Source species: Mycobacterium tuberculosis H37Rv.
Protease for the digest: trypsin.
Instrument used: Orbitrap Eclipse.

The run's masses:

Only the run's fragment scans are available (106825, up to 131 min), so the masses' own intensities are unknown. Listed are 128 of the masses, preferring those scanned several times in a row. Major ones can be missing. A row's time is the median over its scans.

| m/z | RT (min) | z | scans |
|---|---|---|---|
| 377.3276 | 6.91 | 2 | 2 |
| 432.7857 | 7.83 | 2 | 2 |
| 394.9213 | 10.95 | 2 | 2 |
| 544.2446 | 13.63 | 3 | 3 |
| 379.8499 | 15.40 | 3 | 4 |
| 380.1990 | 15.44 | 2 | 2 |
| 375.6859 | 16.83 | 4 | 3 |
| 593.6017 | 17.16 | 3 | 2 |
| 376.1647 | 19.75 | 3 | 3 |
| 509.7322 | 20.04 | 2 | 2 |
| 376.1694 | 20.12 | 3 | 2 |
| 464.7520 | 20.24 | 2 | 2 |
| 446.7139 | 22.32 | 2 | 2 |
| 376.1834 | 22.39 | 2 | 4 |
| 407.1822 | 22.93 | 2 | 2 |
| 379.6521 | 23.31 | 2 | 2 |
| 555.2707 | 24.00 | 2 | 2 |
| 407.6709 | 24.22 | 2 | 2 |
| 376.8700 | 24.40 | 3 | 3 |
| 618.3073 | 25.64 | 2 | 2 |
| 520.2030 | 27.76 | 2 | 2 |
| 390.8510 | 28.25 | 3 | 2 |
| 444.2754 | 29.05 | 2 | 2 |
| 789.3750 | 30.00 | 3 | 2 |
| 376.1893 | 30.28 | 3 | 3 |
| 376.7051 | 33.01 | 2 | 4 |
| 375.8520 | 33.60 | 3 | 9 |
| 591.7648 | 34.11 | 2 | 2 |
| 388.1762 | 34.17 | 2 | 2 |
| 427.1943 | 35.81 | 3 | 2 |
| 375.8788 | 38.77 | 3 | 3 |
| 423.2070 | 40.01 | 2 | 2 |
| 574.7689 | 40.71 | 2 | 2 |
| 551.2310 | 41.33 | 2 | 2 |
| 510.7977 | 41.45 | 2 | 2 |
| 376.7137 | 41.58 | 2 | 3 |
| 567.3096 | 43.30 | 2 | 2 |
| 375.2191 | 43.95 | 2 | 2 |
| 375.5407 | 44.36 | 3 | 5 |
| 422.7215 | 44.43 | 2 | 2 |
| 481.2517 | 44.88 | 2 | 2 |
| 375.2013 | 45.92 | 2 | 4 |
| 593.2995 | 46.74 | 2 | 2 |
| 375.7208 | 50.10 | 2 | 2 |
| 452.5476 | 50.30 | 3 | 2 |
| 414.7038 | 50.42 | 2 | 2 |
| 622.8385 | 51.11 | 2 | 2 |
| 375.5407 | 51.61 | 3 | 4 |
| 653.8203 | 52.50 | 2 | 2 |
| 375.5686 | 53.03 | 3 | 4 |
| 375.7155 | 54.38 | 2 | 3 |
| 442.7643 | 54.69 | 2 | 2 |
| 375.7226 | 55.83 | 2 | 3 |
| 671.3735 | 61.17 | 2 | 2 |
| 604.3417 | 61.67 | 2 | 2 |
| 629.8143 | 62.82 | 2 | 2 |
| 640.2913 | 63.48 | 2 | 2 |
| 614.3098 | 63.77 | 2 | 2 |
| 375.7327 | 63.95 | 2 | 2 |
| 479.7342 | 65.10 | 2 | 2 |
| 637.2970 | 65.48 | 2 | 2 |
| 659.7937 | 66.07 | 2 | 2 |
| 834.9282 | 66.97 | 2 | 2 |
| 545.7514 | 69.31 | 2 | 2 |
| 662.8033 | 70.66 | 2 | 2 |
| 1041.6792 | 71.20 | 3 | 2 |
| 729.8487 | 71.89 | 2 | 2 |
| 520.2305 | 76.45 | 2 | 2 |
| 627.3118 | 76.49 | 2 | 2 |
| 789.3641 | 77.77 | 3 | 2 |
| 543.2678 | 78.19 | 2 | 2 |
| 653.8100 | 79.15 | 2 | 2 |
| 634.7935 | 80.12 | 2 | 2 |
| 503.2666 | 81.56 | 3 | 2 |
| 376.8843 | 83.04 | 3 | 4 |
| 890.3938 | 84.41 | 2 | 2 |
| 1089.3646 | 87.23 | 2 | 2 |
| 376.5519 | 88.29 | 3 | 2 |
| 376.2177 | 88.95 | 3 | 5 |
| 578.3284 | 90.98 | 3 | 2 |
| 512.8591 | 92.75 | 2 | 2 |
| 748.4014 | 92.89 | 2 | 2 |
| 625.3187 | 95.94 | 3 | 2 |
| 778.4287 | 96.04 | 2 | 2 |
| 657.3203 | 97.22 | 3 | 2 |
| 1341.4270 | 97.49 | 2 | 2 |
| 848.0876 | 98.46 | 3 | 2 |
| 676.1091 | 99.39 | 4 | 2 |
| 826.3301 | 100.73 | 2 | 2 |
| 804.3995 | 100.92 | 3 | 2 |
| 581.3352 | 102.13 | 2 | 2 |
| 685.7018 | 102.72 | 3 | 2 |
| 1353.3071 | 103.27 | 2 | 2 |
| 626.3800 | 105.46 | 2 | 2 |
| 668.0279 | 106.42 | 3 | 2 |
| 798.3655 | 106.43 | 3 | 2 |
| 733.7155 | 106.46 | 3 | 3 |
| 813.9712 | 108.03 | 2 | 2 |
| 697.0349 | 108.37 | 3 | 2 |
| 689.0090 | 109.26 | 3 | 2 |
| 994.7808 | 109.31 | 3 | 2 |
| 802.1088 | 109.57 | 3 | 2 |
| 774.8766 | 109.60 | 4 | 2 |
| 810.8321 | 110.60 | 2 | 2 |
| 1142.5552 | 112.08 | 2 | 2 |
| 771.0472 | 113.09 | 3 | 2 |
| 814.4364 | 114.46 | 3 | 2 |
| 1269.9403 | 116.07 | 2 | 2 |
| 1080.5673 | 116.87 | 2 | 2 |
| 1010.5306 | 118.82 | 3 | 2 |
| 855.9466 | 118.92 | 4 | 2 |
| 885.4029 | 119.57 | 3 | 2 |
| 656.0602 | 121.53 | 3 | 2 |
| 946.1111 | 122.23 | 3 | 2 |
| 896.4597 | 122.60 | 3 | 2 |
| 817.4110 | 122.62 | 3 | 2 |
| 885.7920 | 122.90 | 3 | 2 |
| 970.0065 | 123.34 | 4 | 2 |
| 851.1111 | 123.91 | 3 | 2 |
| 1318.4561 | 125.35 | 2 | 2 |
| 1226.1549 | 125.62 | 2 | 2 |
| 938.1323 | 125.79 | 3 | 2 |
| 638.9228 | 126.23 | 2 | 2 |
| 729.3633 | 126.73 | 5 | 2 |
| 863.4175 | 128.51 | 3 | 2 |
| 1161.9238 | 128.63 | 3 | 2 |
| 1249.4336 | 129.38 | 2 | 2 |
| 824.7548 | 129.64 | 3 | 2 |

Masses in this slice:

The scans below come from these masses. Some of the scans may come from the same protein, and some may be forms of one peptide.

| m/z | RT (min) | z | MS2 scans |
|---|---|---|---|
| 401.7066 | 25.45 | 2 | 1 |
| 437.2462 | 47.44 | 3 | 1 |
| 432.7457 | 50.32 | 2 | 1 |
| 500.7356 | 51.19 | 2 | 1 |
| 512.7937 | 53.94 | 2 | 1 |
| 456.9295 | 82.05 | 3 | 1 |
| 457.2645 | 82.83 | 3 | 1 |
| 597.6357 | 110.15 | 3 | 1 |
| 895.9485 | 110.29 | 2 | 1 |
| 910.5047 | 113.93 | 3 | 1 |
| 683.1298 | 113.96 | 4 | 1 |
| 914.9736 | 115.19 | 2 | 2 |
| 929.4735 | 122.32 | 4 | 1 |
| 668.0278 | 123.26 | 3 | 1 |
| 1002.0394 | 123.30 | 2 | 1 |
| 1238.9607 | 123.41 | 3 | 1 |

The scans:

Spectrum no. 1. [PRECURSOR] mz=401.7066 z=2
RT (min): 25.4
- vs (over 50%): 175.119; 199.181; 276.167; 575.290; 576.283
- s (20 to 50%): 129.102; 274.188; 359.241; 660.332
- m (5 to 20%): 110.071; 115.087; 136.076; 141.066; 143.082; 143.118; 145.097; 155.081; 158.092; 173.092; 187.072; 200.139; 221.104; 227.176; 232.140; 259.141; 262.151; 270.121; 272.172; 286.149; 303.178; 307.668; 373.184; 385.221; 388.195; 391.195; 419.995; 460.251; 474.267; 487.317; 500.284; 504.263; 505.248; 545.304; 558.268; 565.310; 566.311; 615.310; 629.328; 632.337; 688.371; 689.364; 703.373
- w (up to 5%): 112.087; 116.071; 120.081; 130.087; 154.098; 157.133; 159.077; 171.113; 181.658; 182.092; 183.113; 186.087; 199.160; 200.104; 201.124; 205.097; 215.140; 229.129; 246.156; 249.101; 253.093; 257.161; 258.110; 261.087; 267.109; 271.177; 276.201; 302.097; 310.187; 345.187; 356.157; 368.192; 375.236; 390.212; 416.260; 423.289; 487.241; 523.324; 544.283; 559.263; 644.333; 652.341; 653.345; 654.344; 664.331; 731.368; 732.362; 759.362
Peptide: AADADLAR, 65% / AADADIAR, 35%
Source protein: Ribosome-binding factor A (rbfA, P9WHJ7) (or a close relative)
Labelled peaks (first sequence):
ion	m/z
y1	175.12
y6	660.33
y3	359.24
a2	115.09
y1-NH3	158.09
y5	545.30
y4	474.27
b2	143.08
internal DAD	302.10
y7	731.37
b3	258.11
y2	246.16
imm(R-NH3)	112.09
y2-NH3	229.13

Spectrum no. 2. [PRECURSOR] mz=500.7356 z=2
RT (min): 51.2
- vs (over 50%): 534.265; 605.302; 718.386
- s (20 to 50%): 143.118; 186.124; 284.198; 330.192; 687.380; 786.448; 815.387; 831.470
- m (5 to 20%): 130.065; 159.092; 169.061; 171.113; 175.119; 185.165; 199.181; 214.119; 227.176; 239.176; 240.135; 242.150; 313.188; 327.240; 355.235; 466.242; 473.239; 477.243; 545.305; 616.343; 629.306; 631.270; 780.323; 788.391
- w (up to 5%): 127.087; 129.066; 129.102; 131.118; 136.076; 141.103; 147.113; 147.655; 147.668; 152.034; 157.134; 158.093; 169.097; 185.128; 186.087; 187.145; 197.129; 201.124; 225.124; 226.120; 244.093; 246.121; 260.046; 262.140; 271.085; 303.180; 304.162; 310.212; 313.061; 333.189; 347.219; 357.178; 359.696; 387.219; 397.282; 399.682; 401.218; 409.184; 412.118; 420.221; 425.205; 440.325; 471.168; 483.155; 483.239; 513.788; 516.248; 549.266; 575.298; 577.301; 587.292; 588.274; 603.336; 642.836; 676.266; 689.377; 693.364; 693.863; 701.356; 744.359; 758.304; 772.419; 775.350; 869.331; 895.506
Peptide: GQWYYQR, 90%
Source protein: GDP-polyphosphate phosphotransferase (ppk2, O05877)
Labelled peaks:
ion	m/z
y5	815.39
y4	629.31
y1	175.12
y3	466.24
imm(W)	159.09
b2-NH3	169.06
b2	186.09
imm(Y)	136.08
a2	158.09
y5-NH3++	399.68
y2	303.18
Another precursor seems to contribute: GIILAGGSGTR (2+), giving b2 171.11, b3 284.20, y3 333.19, b4 397.28, y4 420.22, y5 477.24, y6 534.27, y7 605.30, y8 718.39, y9 831.47

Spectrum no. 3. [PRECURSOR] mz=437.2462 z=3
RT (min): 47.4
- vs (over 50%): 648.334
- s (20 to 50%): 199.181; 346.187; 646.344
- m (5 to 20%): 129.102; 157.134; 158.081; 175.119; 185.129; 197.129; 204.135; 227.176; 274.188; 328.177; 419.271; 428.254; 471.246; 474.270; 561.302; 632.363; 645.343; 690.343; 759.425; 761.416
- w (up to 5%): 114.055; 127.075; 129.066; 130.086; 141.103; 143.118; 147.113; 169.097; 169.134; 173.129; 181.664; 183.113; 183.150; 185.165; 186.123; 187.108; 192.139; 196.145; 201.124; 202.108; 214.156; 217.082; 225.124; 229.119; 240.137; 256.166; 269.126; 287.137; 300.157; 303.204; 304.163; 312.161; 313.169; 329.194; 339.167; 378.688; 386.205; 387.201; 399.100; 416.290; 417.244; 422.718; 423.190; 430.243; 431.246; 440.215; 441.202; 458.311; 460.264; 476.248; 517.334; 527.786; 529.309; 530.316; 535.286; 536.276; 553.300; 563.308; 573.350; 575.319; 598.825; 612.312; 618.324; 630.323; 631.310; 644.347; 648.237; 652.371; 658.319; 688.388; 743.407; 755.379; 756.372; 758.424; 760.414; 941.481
Peptide: IAALPAPTDRER, 90%
Source protein: GDP-polyphosphate phosphotransferase (ppk2, O05877)
Labelled peaks:
ion	m/z
y1	175.12
a2	157.13
y8++	471.25
b2	185.13
y6++	387.20
y11++	598.83
b3	256.17
y10++	563.31
y6-NH3	756.37
precursor-H2O+++	431.25
y2-NH3	287.14
y2	304.16
y6-NH3++	378.69
y7++	422.72
y3	460.26
y8	941.48
y9++	527.79
y6-H2O	755.38
Another precursor seems to contribute: LLSSGLER (2+), giving b2 227.18, y3 417.24, y4 474.27, y5 561.30, y6 648.33, y7 761.42

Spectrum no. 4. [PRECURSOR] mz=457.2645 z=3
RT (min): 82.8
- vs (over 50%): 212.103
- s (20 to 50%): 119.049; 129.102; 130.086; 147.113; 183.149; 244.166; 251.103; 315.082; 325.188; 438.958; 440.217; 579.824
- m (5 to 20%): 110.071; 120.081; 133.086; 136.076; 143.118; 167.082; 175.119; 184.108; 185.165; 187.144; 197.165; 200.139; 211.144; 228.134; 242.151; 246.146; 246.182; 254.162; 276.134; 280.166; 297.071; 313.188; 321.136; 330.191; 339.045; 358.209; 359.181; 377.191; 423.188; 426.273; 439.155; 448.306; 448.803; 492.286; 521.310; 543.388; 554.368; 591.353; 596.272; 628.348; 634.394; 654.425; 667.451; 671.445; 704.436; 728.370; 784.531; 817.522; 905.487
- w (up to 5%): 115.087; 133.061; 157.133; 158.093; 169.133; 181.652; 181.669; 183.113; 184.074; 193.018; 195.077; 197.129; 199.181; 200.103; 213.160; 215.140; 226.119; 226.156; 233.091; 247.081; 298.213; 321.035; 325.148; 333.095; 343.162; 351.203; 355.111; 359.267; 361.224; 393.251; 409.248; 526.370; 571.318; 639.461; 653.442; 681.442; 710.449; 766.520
Peptide: LPPRPLVSGNYR picked at isotope +1, 45%
Source protein: GDP-polyphosphate phosphotransferase (ppk2, O05877), if the peptide is right
Labelled peaks:
ion	m/z
y10++	579.82
a2	183.15
y1	175.12
y8	905.49
imm(Y)	136.08
b2	211.14
y11++	628.35
y5	596.27
y10-NH3++	571.32
y1-NH3	158.09

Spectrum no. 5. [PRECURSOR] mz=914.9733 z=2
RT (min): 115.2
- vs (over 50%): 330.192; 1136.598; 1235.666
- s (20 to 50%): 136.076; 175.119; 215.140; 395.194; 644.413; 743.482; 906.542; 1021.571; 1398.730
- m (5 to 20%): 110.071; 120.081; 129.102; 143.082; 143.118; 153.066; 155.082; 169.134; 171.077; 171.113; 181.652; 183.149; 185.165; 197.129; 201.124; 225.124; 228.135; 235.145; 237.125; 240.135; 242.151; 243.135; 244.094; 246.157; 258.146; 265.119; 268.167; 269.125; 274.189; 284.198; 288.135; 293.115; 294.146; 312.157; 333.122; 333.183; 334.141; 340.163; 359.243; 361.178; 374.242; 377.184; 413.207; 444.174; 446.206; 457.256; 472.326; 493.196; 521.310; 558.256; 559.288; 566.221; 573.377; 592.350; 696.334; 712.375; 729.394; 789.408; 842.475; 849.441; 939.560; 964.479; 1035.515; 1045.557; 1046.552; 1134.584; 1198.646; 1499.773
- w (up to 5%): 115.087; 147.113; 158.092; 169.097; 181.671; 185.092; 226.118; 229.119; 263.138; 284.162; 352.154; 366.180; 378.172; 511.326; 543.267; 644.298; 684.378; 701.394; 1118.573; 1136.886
Peptide: ELSTYVDDYVATLIAR, 99%
Source protein: GDP-polyphosphate phosphotransferase (ppk2, O05877)
Labelled peaks:
ion	m/z
y10	1136.60
y11	1235.67
y8	906.54
y9	1021.57
a2	215.14
imm(Y)	136.08
y1	175.12
y6	644.41
y7	743.48
y12	1398.73
internal STY-H2O	334.14
b2-H2O	225.12
b2	243.14
b3-H2O	312.16
y2	246.16
internal YV-CO	235.15
internal TY-CO	237.13
y5	573.38
internal VA	171.11
b4-H2O	413.21
internal TY	265.12
internal YVDD	493.20
y4	472.33
y13	1499.77
internal LS	201.12
y3	359.24
internal VA-CO	143.12
y1-NH3	158.09
internal STY	352.15
internal YV	263.14

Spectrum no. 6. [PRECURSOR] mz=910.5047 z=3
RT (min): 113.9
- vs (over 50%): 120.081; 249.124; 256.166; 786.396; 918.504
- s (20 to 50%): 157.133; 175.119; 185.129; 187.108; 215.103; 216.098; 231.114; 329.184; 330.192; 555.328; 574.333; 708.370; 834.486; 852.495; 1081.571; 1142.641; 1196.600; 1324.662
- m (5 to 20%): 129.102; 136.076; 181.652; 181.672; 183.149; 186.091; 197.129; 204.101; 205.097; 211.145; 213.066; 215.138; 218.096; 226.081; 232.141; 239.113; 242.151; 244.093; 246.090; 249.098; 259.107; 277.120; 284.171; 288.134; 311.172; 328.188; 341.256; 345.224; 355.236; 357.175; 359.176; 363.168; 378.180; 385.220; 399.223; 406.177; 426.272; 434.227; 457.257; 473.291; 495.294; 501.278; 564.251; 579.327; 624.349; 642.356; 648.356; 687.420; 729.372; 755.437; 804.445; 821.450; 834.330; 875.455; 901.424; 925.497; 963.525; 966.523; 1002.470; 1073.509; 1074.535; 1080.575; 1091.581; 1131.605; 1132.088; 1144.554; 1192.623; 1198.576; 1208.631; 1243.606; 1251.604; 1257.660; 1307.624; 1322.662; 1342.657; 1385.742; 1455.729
Peptide: IAAIVASAIEYEIKDPGLAGVTITDAK, 90%
Source protein: Ribosome-binding factor A (rbfA, P9WHJ7)
Labelled peaks:
ion	m/z
b3	256.17
b2	185.13
y12	1142.64
a2	157.13
b19++	963.53
y8	804.45
y13	1257.66
y6	648.36
y22++	1131.61
y4	434.23
y1-H2O	129.10
imm(Y)	136.08
y14	1385.74

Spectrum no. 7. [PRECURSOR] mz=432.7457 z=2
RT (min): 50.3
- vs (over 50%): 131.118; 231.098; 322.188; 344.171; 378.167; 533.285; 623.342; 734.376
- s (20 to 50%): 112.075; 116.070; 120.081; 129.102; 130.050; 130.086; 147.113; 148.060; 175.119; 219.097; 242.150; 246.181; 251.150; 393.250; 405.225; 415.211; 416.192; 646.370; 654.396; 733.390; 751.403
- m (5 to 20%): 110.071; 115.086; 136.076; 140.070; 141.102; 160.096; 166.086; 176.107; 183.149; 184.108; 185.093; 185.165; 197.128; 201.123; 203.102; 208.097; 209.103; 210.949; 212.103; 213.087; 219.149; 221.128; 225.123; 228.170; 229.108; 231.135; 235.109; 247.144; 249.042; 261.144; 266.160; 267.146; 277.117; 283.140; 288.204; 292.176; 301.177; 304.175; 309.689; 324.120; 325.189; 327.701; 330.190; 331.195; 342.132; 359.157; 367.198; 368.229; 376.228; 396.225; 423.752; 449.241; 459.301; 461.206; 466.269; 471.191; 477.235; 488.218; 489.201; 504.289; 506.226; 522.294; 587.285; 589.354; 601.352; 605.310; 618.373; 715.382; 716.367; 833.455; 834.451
Peptide: LQTEFVK, 99%
Source protein: GDP-polyphosphate phosphotransferase (ppk2, O05877)
Labelled peaks:
ion	m/z
y5	623.34
y6-NH3	734.38
internal TEF	378.17
y3	393.25
imm(F)	120.08
y1	147.11
y2	246.18
y6	751.40
y1-NH3	130.09
y1-H2O	129.10
b2	242.15
y6-H2O	733.39
b2-NH3	225.12
b3-H2O	325.19
y6-H2O++	367.20
y4	522.29
y3-NH3	376.23
internal TEFV	477.24
internal QTE	359.16
internal QTEF	506.23
y2-H2O	228.17

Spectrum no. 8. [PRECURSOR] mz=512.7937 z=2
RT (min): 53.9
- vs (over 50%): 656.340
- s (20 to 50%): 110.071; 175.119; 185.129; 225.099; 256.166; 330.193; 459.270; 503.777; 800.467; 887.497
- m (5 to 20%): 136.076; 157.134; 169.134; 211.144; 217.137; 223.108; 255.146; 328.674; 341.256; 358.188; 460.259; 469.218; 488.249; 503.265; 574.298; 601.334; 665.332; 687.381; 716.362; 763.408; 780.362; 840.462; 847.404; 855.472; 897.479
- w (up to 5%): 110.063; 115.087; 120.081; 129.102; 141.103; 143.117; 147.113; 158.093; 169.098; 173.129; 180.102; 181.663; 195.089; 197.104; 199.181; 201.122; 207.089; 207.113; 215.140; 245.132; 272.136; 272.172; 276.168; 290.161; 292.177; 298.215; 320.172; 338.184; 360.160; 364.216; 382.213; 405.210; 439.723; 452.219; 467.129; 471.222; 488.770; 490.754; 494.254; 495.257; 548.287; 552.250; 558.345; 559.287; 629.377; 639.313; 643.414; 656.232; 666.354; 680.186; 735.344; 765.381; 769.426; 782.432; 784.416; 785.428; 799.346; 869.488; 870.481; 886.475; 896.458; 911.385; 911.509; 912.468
Compared with scan 3, this peptide measures about 285.14 Da lighter. The peaks in common include scan 3's b2, b3 and y1. Shifted by that mass, divided by the ion's charge: that scan's y8 to 656.34 (y6 here), y8++ to 328.67 (y6++ here).
Peptide: IAALPAPTDR, 99%
Source protein: GDP-polyphosphate phosphotransferase (ppk2, O05877)
Labelled peaks:
ion	m/z
y6	656.34
b3	256.17
b2	185.13
y1	175.12
a2	157.13
y8	840.46
y6++	328.67
y4	488.25
y7	769.43
y5	559.29
y4-NH3	471.22
y2-H2O	272.14
y1-NH3	158.09
y6-NH3	639.31
Another precursor seems to contribute: HSLIDGINR (2+), giving b2 225.10, b3 338.18, y4 459.27, y5 574.30, y6 687.38, y7 800.47, y8 887.50

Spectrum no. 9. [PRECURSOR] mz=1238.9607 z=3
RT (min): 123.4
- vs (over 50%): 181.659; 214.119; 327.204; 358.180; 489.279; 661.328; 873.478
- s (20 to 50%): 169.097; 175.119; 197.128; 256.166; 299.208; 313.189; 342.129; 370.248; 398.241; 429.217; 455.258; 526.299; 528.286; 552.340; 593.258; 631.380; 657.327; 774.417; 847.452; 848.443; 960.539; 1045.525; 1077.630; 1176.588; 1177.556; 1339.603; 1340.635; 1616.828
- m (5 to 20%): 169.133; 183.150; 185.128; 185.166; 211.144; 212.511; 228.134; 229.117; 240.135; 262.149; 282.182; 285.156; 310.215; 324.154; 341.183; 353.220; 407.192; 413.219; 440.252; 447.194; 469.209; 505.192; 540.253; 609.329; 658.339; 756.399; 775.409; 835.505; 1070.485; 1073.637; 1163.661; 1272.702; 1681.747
Peptide: AAALAQPVILEPIM[+15.9949]AVEVTTPEDYMGDVIGDLNSR, 65% / AAALAQPVILEPIMAVEVTTPEDYM[+15.9949]GDVIGDLNSR, 25%
Source protein: Elongation factor G (fusA, P9WNM7)
Labelled peaks (first sequence):
ion	m/z
y4	489.28
y6	661.33
b3	214.12
y3-H2O	358.18
y8	873.48
b4	327.20
b5	398.24
y10	1045.53
b6	526.30
internal PED	342.13
internal PIM[+15.9949]AV	528.29
y7	774.42
internal PIM[+15.9949]AVE	657.33
internal PVILE	552.34
internal PIM[+15.9949]A	429.22
a4	299.21
a5	370.25
b11	1077.63
y1	175.12
internal LAQ	313.19
internal AAL	256.17
y2	262.15
y7-H2O	756.40
internal PVI	310.22
internal PEDY	505.19
internal M[+15.9949]AVE	447.19
b9	835.51

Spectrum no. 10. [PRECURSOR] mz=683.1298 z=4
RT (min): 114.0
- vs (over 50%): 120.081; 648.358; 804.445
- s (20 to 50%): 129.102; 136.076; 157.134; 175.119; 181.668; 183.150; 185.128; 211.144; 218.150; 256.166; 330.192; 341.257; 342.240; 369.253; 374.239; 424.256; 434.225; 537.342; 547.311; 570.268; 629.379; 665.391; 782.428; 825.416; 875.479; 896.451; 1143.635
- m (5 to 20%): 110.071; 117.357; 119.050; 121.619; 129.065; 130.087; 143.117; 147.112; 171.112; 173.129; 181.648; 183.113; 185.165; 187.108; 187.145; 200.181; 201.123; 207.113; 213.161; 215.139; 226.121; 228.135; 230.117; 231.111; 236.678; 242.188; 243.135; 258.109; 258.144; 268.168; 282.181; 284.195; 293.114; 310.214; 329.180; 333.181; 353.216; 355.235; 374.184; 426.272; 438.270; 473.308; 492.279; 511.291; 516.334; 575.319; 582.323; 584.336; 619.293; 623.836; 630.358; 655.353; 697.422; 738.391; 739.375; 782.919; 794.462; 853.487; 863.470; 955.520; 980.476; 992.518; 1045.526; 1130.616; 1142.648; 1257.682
The same neutral mass as scan 6, in a different charge state and at about the same time. Recurring here: scan 6's b2, b3, y4, y6, y8, y12 and y13.
Peptide: IAAIVASAIEYEIKDPGLAGVTITDAK, 99%
Source protein: Ribosome-binding factor A (rbfA, P9WHJ7)
Labelled peaks:
ion	m/z
y6	648.36
y8	804.45
b3	256.17
b2	185.13
y4	434.23
a2	157.13
y2	218.15
y5	547.31
imm(Y)	136.08
y1-H2O	129.10
y9	875.48
b4	369.25
a4	341.26
y12	1142.65
internal AAIV	355.24
y2-NH3	201.12
internal AIV	284.20
internal AGV	228.14
y13	1257.68
y1	147.11
y6-H2O	630.36
internal VASA	329.18
internal VAS	258.14
b8	697.42
y3	333.18
internal PGL	268.17
y1-NH3	130.09

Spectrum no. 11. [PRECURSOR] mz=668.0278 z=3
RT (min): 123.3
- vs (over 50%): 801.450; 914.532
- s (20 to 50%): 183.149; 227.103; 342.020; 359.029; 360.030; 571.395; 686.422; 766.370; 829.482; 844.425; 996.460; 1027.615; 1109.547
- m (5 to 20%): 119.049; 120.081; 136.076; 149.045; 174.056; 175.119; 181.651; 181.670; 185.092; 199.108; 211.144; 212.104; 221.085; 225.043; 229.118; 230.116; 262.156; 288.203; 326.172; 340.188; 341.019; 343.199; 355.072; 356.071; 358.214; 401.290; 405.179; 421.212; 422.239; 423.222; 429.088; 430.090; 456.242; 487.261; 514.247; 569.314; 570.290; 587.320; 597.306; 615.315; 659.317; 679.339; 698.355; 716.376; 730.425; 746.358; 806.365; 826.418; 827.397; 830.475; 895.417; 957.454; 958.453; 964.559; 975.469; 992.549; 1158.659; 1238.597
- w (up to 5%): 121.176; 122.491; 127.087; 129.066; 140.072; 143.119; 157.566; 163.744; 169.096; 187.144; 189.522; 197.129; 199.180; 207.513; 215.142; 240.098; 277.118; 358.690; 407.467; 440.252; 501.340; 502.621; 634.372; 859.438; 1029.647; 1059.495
Peptide: QTPIFEQMLIDDGILLR, 99%
Source protein: GDP-polyphosphate phosphotransferase (ppk2, O05877)
Labelled peaks:
ion	m/z
y7	801.45
y8	914.53
y6	686.42
y5	571.40
b7	844.43
y9	1027.62
b8	975.47
internal PIFEQ	615.32
b7-H2O	826.42
y1	175.12
b4-NH3	423.22
y10	1158.66
b5-NH3	570.29
b7-NH3	827.40
y3	401.29
imm(F)	120.08
b5	587.32
internal FEQ	405.18
b8-H2O isotope	958.45
b8-H2O	957.45
b5-H2O	569.31
internal PIFEQM	746.36
b6-H2O	698.36
y2	288.20
b2	230.12
b2-H2O	212.10
internal PIF	358.21
b4-H2O	422.24
b4	440.25

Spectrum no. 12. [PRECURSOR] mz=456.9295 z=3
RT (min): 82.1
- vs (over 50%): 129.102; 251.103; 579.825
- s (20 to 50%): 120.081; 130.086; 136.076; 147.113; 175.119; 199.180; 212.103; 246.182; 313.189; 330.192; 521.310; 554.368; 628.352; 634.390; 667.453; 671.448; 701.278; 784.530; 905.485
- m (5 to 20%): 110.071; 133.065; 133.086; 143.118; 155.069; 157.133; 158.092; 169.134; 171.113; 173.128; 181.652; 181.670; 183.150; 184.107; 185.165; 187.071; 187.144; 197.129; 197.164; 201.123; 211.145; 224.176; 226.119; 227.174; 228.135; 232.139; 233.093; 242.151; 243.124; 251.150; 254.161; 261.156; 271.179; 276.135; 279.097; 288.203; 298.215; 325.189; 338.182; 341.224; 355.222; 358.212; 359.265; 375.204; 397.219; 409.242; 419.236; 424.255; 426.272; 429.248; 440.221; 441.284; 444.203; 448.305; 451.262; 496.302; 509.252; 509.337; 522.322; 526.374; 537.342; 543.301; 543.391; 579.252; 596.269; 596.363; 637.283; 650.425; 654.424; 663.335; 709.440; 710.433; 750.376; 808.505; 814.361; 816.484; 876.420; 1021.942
Peptide: LPPRPLVSGNYR, 90%
Source protein: GDP-polyphosphate phosphotransferase (ppk2, O05877)
Labelled peaks:
ion	m/z
y10++	579.83
y1	175.12
y8	905.49
y11++	628.35
imm(Y)	136.08
a2	183.15
y1-NH3	158.09
y2	338.18
precursor-NH3+++	451.26
b2	211.15
y11+++	419.24
y5-NH3	579.25
y4	509.25
Another precursor seems to contribute: KLQAIIVK (2+), giving y1 147.11, y2 246.18, y3 359.27, b4 441.28, y5 543.39, b5 554.37, b6 667.45, y6 671.45, y7 784.53

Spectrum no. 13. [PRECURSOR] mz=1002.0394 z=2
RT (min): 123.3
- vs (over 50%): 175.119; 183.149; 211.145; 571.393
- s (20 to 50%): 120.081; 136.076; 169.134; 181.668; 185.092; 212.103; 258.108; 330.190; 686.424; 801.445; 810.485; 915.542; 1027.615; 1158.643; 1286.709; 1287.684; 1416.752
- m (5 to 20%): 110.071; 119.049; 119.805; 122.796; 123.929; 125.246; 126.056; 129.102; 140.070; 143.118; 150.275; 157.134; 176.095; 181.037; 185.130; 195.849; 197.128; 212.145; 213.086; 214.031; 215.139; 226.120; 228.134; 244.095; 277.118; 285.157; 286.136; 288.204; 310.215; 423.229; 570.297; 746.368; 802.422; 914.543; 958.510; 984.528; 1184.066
Peptide: QTPIFEQMLIDDGILLR picked at isotope +1, 98%
Source protein: GDP-polyphosphate phosphotransferase (ppk2, O05877)
Labelled peaks:
ion	m/z
y5	571.39
y1	175.12
y6	686.42
y10	1158.64
y9	1027.62
imm(F)	120.08
y11	1286.71
b2-H2O	212.10
y7	801.45
y8 isotope	915.54
y8	914.54
b5-NH3	570.30
y2	288.20
b2-NH3	213.09
b4-NH3	423.23

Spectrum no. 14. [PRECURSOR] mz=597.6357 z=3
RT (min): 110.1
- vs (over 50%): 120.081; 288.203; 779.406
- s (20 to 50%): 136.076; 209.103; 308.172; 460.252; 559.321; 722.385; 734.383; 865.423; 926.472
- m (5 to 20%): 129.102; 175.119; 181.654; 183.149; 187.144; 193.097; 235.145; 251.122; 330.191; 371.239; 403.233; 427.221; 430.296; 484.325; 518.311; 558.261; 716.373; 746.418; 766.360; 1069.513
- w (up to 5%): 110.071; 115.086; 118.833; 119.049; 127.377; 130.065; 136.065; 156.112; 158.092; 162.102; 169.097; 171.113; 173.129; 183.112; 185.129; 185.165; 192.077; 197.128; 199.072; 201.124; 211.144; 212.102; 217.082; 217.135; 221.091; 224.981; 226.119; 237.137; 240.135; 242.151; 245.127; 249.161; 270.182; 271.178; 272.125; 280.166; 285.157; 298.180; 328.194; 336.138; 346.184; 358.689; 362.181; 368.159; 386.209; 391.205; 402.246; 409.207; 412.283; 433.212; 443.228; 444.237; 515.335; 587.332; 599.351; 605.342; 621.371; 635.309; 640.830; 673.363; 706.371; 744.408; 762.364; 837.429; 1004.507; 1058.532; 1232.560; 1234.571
Peptide: AHVPLSEMFGYVGDLR, 99%
Source protein: Elongation factor G (fusA, P9WNM7)
Labelled peaks:
ion	m/z
y7	779.41
y2	288.20
imm(F)	120.08
b3	308.17
y5	559.32
imm(Y)	136.08
y4	460.25
b7	734.38
y8	926.47
b8	865.42
y6	722.39
b2	209.10
y1	175.12
b10	1069.51
b7-H2O	716.37
internal GY-CO	193.10
b5	518.31
internal PLSEM	558.26
internal PLSE	427.22
internal PL-CO	183.15
y3	403.23
b6-H2O	587.33
a8	837.43
internal FGY	368.16
internal SE-H2O	199.07
internal VP	197.13
b6	605.34
y2-NH3	271.18
internal SE	217.08
y1-NH3	158.09
internal PL	211.14
imm(H)	110.07
internal LS	201.12
y5++	280.17
y4-NH3	443.23
internal MFG	336.14
internal LS-CO	173.13
internal LS-H2O	183.11
internal VGD	272.13
internal HV	237.14
b8++	433.21
internal GY	221.09
b7-H2O++	358.69

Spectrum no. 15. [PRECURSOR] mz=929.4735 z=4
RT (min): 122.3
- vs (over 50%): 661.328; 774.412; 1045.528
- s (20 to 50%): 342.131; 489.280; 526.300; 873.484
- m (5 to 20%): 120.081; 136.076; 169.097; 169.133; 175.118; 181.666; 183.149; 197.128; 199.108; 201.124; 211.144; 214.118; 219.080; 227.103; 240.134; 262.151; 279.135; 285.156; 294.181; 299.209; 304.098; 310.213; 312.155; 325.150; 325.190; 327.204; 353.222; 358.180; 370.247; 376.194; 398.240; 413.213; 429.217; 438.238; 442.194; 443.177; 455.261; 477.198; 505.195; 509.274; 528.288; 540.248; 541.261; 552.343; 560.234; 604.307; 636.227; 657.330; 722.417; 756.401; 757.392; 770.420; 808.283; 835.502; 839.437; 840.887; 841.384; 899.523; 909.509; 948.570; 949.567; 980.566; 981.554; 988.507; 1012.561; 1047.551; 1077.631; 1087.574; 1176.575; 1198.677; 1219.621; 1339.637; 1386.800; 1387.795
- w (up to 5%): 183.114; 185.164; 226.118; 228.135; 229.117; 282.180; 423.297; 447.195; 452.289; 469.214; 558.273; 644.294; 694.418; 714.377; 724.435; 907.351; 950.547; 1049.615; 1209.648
Peptide: AAALAQPVILEPIM[+15.9949]AVEVTTPEDYMGDVIGDLNSR, 99%
Source protein: Elongation factor G (fusA, P9WNM7)
Labelled peaks:
ion	m/z
y6	661.33
y7	774.41
y10	1045.53
y4	489.28
internal PED	342.13
b6	526.30
y8	873.48
y3-H2O	358.18
b3	214.12
b5	398.24
y5	604.31
internal PVILE	552.34
b4	327.20
imm(Y)	136.08
y11	1176.58
internal PIM[+15.9949]AVE	657.33
b11	1077.63
internal PIM[+15.9949]A	429.22
internal PEDY	505.20
y1	175.12
a4	299.21
internal PIM[+15.9949]AV	528.29
y7-H2O	756.40
y3	376.19
y9	988.51
b9	835.50
b8	722.42
internal PV	197.13
y12	1339.64
internal PVI	310.21
internal PI	211.14
y7-NH3	757.39
y2	262.15
internal M[+15.9949]A	219.08
a5	370.25
internal TP	199.11
internal EP	227.10
internal PI-CO	183.15
b6-NH3	509.27
internal PV-CO	169.13
y15++	840.89
internal VT	201.12
internal TPED	443.18
internal MGD	304.10
internal QPV	325.19
y6-NH3	644.29
internal VT-H2O	183.11
internal M[+15.9949]AVE	447.20
internal VE	229.12
internal QP	226.12
internal PVIL	423.30
internal LN	228.14

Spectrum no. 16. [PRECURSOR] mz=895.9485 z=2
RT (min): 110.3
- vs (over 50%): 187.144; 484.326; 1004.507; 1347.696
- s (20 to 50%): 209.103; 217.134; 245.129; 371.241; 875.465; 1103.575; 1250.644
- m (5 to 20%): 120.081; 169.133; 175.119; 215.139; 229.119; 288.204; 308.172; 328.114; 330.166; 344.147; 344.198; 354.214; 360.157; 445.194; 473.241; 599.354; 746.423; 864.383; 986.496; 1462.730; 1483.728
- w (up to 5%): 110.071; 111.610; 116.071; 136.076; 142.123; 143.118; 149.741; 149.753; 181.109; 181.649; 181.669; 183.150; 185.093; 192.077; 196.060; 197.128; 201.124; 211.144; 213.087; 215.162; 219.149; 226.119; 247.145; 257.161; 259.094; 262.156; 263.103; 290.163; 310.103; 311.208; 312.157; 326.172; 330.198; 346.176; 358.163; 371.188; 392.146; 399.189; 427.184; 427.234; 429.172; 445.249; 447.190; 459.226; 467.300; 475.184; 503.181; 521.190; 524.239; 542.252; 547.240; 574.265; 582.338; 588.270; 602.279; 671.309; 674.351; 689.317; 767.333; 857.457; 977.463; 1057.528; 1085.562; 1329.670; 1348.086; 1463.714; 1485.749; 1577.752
Same neutral mass as scan 14, in a different charge state and at about the same time. Recurring here: that scan's b2, b3, y1 and y2.
Peptide: AHVPLSEMFGYVGDLR, 90%
Source protein: Elongation factor G (fusA, P9WNM7)
Labelled peaks:
ion	m/z
b2	209.10
y1	175.12
b3	308.17
y2	288.20
imm(F)	120.08
y13	1483.73
imm(H)	110.07
b3-H2O	290.16
a2	181.11
imm(Y)	136.08
Another precursor seems to contribute: TLDDPFVEEFDLPVR (2+), giving b2 215.14, b3 330.17, y3 371.24, b4 445.19, y4 484.33, y5 599.35, b6 689.32, y6 746.42, y7 875.47, y8 1004.51, y9 1103.58, y10 1250.64, y11 1347.70, y12 1462.73, y13 1577.75

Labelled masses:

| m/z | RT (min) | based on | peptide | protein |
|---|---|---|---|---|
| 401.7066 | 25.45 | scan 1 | AADADLAR (I or L uncertain) | rbfA (or a close relative) |
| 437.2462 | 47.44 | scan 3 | IAALPAPTDRER | ppk2 |
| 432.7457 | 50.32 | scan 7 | LQTEFVK | ppk2 |
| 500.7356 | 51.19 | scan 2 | GQWYYQR | ppk2 |
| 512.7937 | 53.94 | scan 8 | IAALPAPTDR | ppk2 |
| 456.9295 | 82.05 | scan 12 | LPPRPLVSGNYR | ppk2 |
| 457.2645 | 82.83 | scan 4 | LPPRPLVSGNYR picked at isotope +1 (only a guess) | ppk2, if the peptide is right |
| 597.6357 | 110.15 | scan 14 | AHVPLSEMFGYVGDLR | fusA |
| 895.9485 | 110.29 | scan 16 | AHVPLSEMFGYVGDLR | fusA |
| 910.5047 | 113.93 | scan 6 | IAAIVASAIEYEIKDPGLAGVTITDAK | rbfA |
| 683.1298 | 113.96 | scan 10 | IAAIVASAIEYEIKDPGLAGVTITDAK | rbfA |
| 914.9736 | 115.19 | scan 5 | ELSTYVDDYVATLIAR | ppk2 |
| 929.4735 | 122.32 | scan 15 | AAALAQPVILEPIM[+15.9949]AVEVTTPEDYMGDVIGDLNSR | fusA |
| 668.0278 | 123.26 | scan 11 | QTPIFEQMLIDDGILLR | ppk2 |
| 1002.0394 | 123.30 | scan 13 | QTPIFEQMLIDDGILLR picked at isotope +1 | ppk2 |
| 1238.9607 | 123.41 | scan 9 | AAALAQPVILEPIM[+15.9949]AVEVTTPEDYMGDVIGDLNSR (site uncertain) | fusA |

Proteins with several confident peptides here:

- Scans 1, 6 and 10: 2 peptides of Ribosome-binding factor A (rbfA, P9WHJ7). These scans cover residues 14-40 and 118-125 of its 183 residues. 1 of the peptides could also come from a close relative.
- Scans 2, 3, 5, 7, 8, 11, 12 and 13: 7 peptides of GDP-polyphosphate phosphotransferase (ppk2, O05877). These scans cover residues 45-51, 93-111, 153-169, 264-275 and 280-295 of its 295 residues. Scan 4 may belong here too.
- Scans 9, 14, 15 and 16: 2 peptides of Elongation factor G (fusA, P9WNM7). These scans cover residues 600-634 and 652-667 of its 701 residues.